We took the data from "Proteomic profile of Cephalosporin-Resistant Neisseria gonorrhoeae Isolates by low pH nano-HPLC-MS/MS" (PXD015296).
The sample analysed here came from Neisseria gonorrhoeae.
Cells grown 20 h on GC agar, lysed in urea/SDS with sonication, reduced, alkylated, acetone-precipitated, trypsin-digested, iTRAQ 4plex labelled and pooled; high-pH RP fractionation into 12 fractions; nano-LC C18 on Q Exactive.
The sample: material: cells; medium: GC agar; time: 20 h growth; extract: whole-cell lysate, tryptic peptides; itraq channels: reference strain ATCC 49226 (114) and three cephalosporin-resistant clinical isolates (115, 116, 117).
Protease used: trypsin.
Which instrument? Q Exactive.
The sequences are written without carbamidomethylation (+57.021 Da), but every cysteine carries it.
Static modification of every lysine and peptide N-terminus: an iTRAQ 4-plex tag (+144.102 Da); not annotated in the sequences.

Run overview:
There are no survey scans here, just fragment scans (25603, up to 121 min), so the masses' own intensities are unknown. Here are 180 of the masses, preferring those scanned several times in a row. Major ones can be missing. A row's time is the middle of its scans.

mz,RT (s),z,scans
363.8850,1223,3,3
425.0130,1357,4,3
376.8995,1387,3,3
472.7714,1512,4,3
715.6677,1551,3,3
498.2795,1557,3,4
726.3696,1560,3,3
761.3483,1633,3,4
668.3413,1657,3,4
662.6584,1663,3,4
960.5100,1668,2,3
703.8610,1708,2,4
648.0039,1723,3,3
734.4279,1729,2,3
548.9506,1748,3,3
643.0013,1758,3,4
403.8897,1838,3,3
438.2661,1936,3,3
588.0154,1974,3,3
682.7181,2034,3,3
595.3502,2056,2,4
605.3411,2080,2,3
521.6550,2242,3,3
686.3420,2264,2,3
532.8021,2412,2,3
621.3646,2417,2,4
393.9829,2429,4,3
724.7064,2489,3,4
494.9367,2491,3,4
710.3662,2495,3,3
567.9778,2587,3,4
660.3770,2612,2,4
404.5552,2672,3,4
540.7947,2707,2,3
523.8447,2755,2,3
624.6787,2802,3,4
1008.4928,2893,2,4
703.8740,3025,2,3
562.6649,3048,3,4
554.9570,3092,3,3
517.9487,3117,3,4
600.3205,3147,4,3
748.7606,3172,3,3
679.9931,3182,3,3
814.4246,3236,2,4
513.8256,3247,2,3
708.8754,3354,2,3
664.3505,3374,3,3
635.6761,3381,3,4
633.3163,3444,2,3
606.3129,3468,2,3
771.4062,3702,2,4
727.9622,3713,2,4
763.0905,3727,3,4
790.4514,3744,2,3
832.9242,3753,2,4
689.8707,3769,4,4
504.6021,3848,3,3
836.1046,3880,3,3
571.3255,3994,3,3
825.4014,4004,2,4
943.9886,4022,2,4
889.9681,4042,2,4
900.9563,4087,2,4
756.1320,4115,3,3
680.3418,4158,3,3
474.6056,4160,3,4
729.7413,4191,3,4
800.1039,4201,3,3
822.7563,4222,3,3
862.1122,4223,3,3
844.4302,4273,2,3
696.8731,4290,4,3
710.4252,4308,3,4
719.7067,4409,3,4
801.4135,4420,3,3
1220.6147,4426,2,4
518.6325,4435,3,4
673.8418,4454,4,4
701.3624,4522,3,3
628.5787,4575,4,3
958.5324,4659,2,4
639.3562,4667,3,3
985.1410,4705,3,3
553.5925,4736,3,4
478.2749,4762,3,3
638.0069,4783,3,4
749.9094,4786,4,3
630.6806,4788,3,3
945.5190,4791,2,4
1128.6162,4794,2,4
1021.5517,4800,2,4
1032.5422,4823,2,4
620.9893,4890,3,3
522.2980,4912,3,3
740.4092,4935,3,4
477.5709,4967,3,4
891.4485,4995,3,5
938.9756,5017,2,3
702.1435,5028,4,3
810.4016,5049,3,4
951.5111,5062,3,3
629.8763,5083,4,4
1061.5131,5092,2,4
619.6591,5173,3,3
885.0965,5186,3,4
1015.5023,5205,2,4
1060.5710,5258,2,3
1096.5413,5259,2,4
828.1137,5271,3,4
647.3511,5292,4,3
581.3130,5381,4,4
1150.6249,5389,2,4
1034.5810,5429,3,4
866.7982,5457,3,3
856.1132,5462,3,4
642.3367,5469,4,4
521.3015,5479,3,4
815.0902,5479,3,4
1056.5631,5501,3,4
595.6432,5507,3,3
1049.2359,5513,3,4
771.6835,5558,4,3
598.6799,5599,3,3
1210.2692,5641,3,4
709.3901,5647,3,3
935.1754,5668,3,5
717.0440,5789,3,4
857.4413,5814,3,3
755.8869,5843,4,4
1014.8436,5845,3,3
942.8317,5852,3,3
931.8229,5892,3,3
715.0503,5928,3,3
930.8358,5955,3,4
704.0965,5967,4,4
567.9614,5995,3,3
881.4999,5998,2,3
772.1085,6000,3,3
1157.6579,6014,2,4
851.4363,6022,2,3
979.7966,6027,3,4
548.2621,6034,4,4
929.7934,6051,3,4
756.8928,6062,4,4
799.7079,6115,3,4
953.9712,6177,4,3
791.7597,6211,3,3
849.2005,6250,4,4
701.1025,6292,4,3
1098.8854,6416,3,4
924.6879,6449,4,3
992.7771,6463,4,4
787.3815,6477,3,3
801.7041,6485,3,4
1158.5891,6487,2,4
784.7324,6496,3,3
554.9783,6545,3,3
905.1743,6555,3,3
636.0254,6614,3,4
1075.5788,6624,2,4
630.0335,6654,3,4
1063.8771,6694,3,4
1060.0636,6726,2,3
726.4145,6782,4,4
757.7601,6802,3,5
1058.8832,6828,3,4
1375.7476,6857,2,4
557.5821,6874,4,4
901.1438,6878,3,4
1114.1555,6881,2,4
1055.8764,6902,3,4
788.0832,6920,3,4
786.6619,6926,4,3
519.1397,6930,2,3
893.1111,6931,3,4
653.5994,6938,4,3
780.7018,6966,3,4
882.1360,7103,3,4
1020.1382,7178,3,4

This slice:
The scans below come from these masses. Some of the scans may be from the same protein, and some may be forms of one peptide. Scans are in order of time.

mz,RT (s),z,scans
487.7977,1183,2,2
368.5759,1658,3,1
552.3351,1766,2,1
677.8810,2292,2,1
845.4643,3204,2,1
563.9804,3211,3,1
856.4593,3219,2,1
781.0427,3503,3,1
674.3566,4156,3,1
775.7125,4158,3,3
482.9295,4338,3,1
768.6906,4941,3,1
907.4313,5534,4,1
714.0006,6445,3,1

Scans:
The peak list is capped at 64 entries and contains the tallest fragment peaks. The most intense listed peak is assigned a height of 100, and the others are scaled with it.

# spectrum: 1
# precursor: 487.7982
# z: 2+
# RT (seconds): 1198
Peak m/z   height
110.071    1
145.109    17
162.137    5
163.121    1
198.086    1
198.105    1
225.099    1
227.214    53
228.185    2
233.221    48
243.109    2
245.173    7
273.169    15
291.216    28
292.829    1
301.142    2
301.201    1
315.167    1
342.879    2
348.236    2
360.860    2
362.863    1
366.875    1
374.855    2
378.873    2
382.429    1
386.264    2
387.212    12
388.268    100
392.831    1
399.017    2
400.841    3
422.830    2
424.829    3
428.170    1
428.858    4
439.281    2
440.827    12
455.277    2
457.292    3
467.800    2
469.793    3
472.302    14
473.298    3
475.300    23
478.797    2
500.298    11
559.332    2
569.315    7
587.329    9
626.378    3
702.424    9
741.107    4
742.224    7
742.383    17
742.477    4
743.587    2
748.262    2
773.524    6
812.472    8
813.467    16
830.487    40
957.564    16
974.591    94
Annotated peaks: no ion series assigned
Candidate: unknown

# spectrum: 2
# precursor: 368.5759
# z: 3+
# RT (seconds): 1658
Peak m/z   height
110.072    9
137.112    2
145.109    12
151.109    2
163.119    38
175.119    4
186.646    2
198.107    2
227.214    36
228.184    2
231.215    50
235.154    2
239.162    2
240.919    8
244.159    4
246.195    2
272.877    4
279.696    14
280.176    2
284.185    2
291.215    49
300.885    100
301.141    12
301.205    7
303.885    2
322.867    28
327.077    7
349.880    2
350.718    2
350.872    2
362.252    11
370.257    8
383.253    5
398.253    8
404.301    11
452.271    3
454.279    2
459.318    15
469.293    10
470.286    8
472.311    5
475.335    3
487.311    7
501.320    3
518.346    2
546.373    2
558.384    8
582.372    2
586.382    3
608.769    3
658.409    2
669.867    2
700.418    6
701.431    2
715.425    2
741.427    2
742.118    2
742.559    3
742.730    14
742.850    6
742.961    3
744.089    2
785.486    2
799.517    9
Annotated peaks: 291.22 y1 +K, 404.30 y2 +L, 518.35 y3 +N, 301.21 b1 +R, 151.11 b1²⁺, 487.31 b3 +VS, 244.16 b3²⁺, 586.38 b4 +V, 700.42 b5 +N, 350.72 b5²⁺, 501.32 y3-NH3, 785.49 y6-H2O, 383.25 b2-NH3, 469.29 b3-H2O, 470.29 b3-NH3, 235.15 b3-H2O²⁺, 398.25 b6-H2O²⁺, 459.32 a3, 558.38 a4, 145.11 tag ion
Candidate: RVSVNLK 0.99

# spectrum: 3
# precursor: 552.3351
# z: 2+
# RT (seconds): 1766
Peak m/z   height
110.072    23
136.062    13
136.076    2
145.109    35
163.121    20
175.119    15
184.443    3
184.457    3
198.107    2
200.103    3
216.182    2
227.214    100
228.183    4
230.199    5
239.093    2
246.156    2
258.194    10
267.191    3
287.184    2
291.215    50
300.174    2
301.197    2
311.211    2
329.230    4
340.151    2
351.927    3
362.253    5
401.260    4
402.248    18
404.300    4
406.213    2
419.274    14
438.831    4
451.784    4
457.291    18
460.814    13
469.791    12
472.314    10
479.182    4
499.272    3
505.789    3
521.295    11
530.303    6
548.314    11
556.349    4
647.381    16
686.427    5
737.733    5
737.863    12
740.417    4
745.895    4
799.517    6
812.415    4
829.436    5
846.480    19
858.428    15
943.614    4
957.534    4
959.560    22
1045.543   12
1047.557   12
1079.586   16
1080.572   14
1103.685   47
Annotated peaks: 291.22 y1 +K, 419.27 y2 +Q, 548.31 y3 +E, 647.38 y4 +V, 846.48 y6 +AQ, 258.19 b1 +L, 329.23 b2 +A, 457.29 b3 +Q, 401.26 y2-H2O, 402.25 y2-NH3, 530.30 y3-H2O, 230.20 a1, 145.11 tag ion
Candidate: LAQVEQK 0.99

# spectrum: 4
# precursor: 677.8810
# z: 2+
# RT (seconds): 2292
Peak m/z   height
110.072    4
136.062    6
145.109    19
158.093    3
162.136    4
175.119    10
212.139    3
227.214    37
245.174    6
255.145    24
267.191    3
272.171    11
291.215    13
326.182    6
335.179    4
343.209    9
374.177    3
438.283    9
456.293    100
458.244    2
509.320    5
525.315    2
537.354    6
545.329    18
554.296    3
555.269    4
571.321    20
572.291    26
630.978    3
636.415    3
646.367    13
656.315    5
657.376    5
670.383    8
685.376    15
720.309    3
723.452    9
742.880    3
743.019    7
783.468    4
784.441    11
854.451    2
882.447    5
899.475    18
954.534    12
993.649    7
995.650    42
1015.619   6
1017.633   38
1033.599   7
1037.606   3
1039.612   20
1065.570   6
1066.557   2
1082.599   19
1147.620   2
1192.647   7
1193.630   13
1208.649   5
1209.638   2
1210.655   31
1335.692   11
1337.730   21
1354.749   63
Annotated peaks: no ion series assigned
Candidate: unassigned

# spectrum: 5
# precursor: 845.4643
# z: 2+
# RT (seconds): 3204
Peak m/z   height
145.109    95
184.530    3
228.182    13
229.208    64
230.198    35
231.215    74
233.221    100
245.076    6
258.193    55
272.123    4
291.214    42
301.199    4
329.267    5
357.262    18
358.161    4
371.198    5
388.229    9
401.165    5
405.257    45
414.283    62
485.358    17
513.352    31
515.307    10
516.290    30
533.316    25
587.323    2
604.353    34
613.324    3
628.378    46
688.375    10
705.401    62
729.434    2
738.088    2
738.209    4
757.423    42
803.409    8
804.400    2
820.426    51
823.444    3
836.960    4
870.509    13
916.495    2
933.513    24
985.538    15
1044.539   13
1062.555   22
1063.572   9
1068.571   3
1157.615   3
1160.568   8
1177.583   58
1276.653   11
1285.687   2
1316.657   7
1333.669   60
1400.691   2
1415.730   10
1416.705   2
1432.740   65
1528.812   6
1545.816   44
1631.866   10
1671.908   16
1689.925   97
Annotated peaks: 291.21 y1 +K, 405.26 y2 +N, 533.32 y3 +Q, 604.35 y4 +A, 705.40 y5 +T, 820.43 y6 +D, 933.51 y7 +I, 1062.56 y8 +E, 1177.58 y9 +D, 1276.65 y10 +V, 1333.67 y11 +G, 1432.74 y12 +V, 258.19 b1 +I, 357.26 b2 +V, 414.28 b3 +G, 513.35 b4 +V, 628.38 b5 +D, 757.42 b6 +E, 870.51 b7 +I, 985.54 b8 +D, 1157.62 b10 +TA, 1285.69 b11 +Q, 388.23 y2-NH3, 515.31 y3-H2O, 516.29 y3-NH3, 587.32 y4-NH3, 688.38 y5-NH3, 803.41 y6-NH3, 916.50 y7-NH3, 1044.54 y8-H2O, 1316.66 y11-NH3, 1068.57 b9-H2O, 230.20 a1, 329.27 a2, 485.36 a4, 836.96 parent-NH3²⁺, 1689.93 parent, 245.08 internal-DE, 272.12 internal-GVD, 358.16 internal-DEI, 401.17 internal-GVDE, 145.11 tag ion
Candidate: IVGVDEIDTAQNK 0.99

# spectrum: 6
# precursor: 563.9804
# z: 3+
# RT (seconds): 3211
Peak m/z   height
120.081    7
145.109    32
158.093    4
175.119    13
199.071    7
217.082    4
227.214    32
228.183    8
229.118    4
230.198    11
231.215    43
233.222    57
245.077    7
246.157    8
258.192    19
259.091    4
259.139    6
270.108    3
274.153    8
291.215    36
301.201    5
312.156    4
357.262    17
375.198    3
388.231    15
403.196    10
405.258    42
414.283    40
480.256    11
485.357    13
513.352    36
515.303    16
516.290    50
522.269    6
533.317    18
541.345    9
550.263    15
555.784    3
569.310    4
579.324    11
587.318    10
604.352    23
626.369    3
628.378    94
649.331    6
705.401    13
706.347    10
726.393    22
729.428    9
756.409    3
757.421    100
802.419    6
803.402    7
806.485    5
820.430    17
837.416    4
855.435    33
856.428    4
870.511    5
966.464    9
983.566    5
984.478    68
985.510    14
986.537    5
Same neutral mass as scan 5, in a different charge state and at about the same time. Shared peaks include scan 5's b6, b7, y1, y2, y3, y4, y5 and y6.
Annotated peaks: 291.22 y1 +K, 405.26 y2 +N, 533.32 y3 +Q, 604.35 y4 +A, 705.40 y5 +T, 820.43 y6 +D, 258.19 b1 +I, 357.26 b2 +V, 414.28 b3 +G, 513.35 b4 +V, 628.38 b5 +D, 757.42 b6 +E, 870.51 b7 +I, 388.23 y2-NH3, 515.30 y3-H2O, 516.29 y3-NH3, 802.42 y6-H2O, 803.40 y6-NH3, 230.20 a1, 485.36 a4, 729.43 a6, 199.07 internal-DT-H2O, 217.08 internal-DT, 229.12 internal-ID, 245.08 internal-DE, 145.11 tag ion
Candidate: IVGVDEIDTAQNK 0.99
Apparently also in the isolation window: EEFVGFTR, charge 2, m/z 564.79; its peaks: 175.12 y1, 403.20 b2, 480.26 y4, 550.26 b3, 579.32 y5, 649.33 b4, 726.39 y6, 855.44 y7

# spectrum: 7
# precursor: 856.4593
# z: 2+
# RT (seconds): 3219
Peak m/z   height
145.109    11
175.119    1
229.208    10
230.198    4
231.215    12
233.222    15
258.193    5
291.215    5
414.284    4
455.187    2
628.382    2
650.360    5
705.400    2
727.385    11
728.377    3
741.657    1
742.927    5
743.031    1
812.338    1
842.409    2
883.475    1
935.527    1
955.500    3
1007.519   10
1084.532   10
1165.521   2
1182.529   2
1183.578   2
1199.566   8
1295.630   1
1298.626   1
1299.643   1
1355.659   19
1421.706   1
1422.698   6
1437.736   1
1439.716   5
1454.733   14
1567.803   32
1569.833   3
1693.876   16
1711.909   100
Against scan 6, this peptide measures about 21.98 Da heavier. The peaks in common include scan 6's b1, b3, b5, y1 and y5. Shifted by that mass: that scan's y6 to 842.41.
Annotated peaks: 291.22 y1 +K, 705.40 y5, 842.41 y6 +D(na), 955.50 y7 +I, 1084.53 y8 +E, 1199.57 y9 +D, 1298.63 y10 +V, 1355.66 y11 +G, 1454.73 y12 +V, 258.19 b1 +I, 414.28 b3 +VG, 628.38 b5 +VD, 1007.52 b8 +EID(na), 1421.71 b12, 1182.53 y9-NH3, 230.20 a1, 1711.91 parent, 145.11 tag ion
Candidate: IVGVDEIDTAQNK with a sodium ion in place of a proton (+21.982 Da) (unlocalised) 0.90

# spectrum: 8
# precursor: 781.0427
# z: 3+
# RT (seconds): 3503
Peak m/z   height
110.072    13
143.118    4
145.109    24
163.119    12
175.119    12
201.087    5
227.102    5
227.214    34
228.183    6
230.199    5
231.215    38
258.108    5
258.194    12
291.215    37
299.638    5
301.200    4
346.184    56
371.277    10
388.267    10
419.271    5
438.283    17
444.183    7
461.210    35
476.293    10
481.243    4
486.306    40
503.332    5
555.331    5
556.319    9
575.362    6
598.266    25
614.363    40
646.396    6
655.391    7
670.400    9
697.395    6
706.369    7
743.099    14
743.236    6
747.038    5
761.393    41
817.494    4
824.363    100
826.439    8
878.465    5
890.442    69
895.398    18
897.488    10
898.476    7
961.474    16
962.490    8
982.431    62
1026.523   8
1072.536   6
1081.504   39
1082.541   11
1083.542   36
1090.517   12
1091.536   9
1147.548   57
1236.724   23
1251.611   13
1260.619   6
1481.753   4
Annotated peaks: 175.12 y1 +R, 346.18 y3 +GN, 461.21 y4 +N(deam), 598.27 y5 +H, 299.64 y5²⁺, 824.36 y7 +PE, 895.40 y8 +A, 982.43 y9 +S, 1081.50 y10 +V, 1251.61 y12 +GI, 258.19 b1 +L, 371.28 b2 +I, 486.31 b3 +D, 614.36 b4 +Q, 761.39 b5 +M(ox), 890.44 b6 +E, 961.47 b7 +A, 1090.52 b8 +E, 1147.55 b9 +G, 1260.62 b10 +I, 444.18 y4-NH3, 697.40 b5-CH4SO, 826.44 b6-CH4SO, 1026.52 b8-CH4SO, 1083.54 b9-CH4SO, 230.20 a1, 201.09 internal-EA, 227.10 internal-PE, 258.11 internal-AEG, 110.07 imm(H), 145.11 tag ion
Candidate: LIDQM(ox)EAEGIVSAPEHN(deam)GNR 0.98

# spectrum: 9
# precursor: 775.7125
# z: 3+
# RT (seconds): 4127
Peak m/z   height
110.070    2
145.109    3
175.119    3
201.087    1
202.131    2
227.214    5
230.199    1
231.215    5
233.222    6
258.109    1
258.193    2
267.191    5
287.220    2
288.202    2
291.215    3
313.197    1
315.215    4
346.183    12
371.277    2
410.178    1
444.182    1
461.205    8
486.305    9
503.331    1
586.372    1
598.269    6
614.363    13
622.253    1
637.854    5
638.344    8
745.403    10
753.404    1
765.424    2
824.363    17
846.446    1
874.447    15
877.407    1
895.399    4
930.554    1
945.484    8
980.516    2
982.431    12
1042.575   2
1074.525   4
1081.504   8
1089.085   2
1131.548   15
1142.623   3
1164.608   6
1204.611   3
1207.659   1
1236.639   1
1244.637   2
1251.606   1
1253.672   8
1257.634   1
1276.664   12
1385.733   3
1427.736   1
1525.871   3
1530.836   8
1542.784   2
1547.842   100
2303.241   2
Compared with scan 8, the neutral mass is about 15.99 Da lighter. The peaks in common include scan 8's y3, y4, y5, y7, y8, y9, y10 and y12. Moved by the same mass: that scan's b5 to 745.40, b6 to 874.45, b7 to 945.48, b8 to 1074.53, b9 to 1131.55.
Annotated peaks: 175.12 y1 +R, 346.18 y3 +GN, 461.21 y4 +N(deam), 598.27 y5 +H, 824.36 y7 +PE, 895.40 y8 +A, 982.43 y9 +S, 1081.50 y10 +V, 1251.61 y12 +GI, 258.19 b1 +L, 371.28 b2 +I, 486.31 b3 +D, 614.36 b4 +Q, 745.40 b5 +M, 874.45 b6 +E, 945.48 b7 +A, 1074.53 b8 +E, 1131.55 b9 +G, 1244.64 b10 +I, 444.18 y4-NH3, 230.20 a1, 586.37 a4, 846.45 a6, 201.09 internal-EA, 258.11 internal-AEG, 110.07 imm(H), 145.11 tag ion
Candidate: LIDQMEAEGIVSAPEHN(deam)GNR 0.99

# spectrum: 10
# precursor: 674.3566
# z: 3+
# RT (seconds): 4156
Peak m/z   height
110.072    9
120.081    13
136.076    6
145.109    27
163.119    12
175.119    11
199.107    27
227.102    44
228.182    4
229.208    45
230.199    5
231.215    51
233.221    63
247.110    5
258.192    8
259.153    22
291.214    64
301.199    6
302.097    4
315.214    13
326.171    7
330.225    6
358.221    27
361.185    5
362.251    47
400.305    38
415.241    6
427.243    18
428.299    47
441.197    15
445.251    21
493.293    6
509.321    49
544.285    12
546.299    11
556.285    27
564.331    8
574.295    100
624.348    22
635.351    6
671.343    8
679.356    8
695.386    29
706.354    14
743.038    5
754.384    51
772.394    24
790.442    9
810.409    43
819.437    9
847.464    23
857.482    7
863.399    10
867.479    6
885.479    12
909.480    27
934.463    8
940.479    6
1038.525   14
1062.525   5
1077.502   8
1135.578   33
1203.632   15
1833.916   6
Annotated peaks: no ion series assigned
Candidate: no reliable match

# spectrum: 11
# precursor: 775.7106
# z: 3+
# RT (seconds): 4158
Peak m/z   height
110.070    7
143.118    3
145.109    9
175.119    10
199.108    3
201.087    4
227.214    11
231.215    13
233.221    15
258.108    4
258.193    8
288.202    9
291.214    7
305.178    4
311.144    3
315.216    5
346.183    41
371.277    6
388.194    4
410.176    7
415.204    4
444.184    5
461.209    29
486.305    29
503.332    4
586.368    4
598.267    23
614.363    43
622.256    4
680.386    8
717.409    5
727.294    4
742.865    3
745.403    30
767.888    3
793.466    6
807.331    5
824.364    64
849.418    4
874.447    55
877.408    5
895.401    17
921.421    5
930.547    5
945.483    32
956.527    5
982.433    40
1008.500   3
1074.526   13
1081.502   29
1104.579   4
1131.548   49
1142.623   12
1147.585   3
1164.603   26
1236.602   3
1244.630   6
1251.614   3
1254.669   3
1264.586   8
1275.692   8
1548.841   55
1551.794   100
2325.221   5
Same precursor as scan 9. Shared peaks include scan 9's y3, y4, y5, y7, y8, y9, y10 and y12.
Annotated peaks: 175.12 y1 +R, 346.18 y3 +GN, 461.21 y4 +N(deam), 598.27 y5 +H, 824.36 y7 +PE, 895.40 y8 +A, 982.43 y9 +S, 1081.50 y10 +V, 1251.61 y12 +GI, 258.19 b1 +L, 371.28 b2 +I, 486.31 b3 +D, 614.36 b4 +Q, 745.40 b5 +M, 874.45 b6 +E, 945.48 b7 +A, 1074.53 b8 +E, 1131.55 b9 +G, 1244.63 b10 +I, 444.18 y4-NH3, 807.33 y7-NH3, 586.37 a4, 717.41 a5, 201.09 internal-EA, 258.11 internal-AEG, 110.07 imm(H), 145.11 tag ion
Candidate: LIDQMEAEGIVSAPEHN(deam)GNR 0.99

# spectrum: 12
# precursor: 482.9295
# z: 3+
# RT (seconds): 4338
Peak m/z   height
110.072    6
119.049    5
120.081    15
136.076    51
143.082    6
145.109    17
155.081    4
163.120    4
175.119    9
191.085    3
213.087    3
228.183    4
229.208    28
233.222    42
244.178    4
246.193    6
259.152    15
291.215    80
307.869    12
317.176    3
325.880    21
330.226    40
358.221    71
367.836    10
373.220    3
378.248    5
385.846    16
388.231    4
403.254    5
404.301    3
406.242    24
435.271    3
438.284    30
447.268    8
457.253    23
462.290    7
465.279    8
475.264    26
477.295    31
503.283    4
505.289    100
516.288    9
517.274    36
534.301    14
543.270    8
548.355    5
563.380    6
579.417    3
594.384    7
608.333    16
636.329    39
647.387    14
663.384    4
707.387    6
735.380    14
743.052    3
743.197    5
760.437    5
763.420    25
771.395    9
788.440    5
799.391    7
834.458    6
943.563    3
Annotated peaks: no ion series assigned
Candidate: no confident match
Part of the spectrum fits: GGVFMYLQDK, charge 3, m/z 482.59; its peaks: 259.15 b2, 291.22 y1, 358.22 b3, 406.24 y2, 505.29 b4, 534.30 y3, 636.33 b5, 647.39 y4, 799.39 b6

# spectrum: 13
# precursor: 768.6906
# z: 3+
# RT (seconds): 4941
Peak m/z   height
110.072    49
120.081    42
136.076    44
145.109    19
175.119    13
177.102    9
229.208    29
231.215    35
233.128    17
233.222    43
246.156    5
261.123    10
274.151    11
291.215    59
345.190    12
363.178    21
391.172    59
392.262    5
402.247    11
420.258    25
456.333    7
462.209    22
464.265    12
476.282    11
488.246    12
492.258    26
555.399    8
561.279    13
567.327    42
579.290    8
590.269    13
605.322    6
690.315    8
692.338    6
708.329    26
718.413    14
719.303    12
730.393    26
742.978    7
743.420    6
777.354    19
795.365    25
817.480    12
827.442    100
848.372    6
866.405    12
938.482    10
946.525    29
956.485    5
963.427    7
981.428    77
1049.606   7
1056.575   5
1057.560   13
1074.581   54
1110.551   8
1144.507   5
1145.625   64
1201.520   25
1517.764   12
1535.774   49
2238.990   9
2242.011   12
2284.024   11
Annotated peaks: 291.22 y1 +K, 420.26 y2 +E, 567.33 y3 +F, 730.39 y4 +Y, 827.44 y5 +P, 956.49 y6 +E, 274.15 b1 +E, 345.19 b2 +A, 492.26 b3 +F, 579.29 b4 +S, 708.33 b5 +E, 795.37 b6 +S, 866.41 b7 +A, 981.43 b8 +D, 1201.52 b10 +YG, 402.25 y2-H2O, 938.48 y6-H2O, 561.28 b4-H2O, 777.35 b6-H2O, 963.43 b8-H2O, 246.16 a1, 464.27 a3, 233.13 internal-PY-CO, 261.12 internal-PY, 120.08 imm(F), 136.08 imm(Y), 145.11 tag ion
Candidate: EAFSESADYGFEPYFEK 0.99

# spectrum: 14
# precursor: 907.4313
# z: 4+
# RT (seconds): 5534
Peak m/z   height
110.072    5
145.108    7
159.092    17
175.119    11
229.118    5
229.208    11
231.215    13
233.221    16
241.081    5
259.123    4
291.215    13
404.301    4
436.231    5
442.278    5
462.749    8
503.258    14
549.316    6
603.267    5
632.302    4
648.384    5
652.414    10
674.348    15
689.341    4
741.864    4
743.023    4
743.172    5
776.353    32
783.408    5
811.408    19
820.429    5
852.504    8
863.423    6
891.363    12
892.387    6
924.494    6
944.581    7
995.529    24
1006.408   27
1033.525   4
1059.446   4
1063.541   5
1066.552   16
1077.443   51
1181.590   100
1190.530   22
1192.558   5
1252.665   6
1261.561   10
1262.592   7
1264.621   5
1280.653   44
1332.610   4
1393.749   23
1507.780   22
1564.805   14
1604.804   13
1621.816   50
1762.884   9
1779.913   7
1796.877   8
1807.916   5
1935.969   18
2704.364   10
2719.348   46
Annotated peaks: 175.12 y1 +R, 503.26 y5, 632.30 y6 +E, 776.35 y8 +GS, 1006.41 y10 +DD, 1077.44 y11 +A, 1190.53 y12 +I, 1261.56 y13 +A, 1332.61 y14 +A, 674.35 b5, 811.41 b6 +H, 924.49 b7 +L, 462.75 b7²⁺, 995.53 b8 +A, 1066.55 b9 +A, 1181.59 b10 +D, 1280.65 b11 +V, 1393.75 b12 +L, 1507.78 b13 +N, 1564.81 b14 +G, 1621.82 b15 +G, 1807.92 b16 +W, 1935.97 b17 +Q, 1059.45 y11-H2O, 1604.80 b15-NH3, 783.41 a6, 1252.67 a11, 1779.91 a16, 110.07 imm(H), 159.09 imm(W), 145.11 tag ion
Candidate: IAETDHLAADVLNGGWQEETAAIADDGSEGAAER 0.99

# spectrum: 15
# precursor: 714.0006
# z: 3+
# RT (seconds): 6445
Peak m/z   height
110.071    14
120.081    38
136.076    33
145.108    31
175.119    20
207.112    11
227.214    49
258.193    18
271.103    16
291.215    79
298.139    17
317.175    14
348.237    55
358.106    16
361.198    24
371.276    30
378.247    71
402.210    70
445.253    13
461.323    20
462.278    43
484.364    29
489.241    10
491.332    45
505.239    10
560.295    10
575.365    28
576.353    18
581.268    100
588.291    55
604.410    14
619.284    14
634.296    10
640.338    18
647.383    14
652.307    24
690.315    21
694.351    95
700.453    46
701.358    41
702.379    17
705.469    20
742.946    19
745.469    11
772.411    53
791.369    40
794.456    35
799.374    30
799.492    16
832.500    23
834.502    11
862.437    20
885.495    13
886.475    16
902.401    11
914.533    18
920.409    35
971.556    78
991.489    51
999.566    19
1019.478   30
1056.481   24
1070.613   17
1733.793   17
Annotated peaks: 271.10 y2 +HD, 505.24 b4, 652.31 b5 +F, 799.37 b6 +F, 1056.48 b9 +AAD, 634.30 b5-H2O, 110.07 imm(H), 120.08 imm(F), 145.11 tag ion
Candidate: DTGSFFAADVAVFNPWHD 0.90
Apparently also in the isolation window: LIITDVDGVAYETLISK, charge 3, m/z 713.41; its peaks: 291.22 y1, 371.28 b2, 378.25 y2, 484.36 b3, 491.33 y3, 705.47 y5, 834.50 y6, 914.53 b7, 971.56 b8

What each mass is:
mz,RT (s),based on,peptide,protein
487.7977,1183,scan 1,unlabelled,-
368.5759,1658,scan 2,RVSVNLK,Cell-division protein (A0AB74E7N4)
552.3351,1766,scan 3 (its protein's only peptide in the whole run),LAQVEQK,xseB (rests on one peptide)
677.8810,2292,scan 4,unlabelled,-
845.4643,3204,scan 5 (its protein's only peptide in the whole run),IVGVDEIDTAQNK,greB (rests on one peptide)
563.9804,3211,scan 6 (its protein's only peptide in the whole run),IVGVDEIDTAQNK,greB (rests on one peptide)
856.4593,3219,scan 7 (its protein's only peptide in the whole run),IVGVDEIDTAQNK with a sodium ion in place of a proton (+21.982 Da) (unlocalised),greB (rests on one peptide)
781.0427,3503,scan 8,LIDQM(ox)EAEGIVSAPEHN(deam)GNR,Cell-division protein (A0AB74E7N4)
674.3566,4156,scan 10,unlabelled,-
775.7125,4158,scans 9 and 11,LIDQMEAEGIVSAPEHN(deam)GNR,Cell-division protein (A0AB74E7N4)
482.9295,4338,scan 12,unlabelled,-
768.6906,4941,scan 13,EAFSESADYGFEPYFEK,Cell-division protein (A0AB74E7N4)
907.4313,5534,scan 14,IAETDHLAADVLNGGWQEETAAIADDGSEGAAER,Cell-division protein (A0AB74E7N4)
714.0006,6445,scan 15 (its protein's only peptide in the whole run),DTGSFFAADVAVFNPWHD,fitB (rests on one peptide)

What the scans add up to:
- Scans 2, 8, 9, 11, 13 and 14: 4 peptides of Cell-division protein (ftsK_1, A0AB74E7N4). These scans cover residues 246-262, 317-323, 438-471 and 986-1005 of its 1014 residues.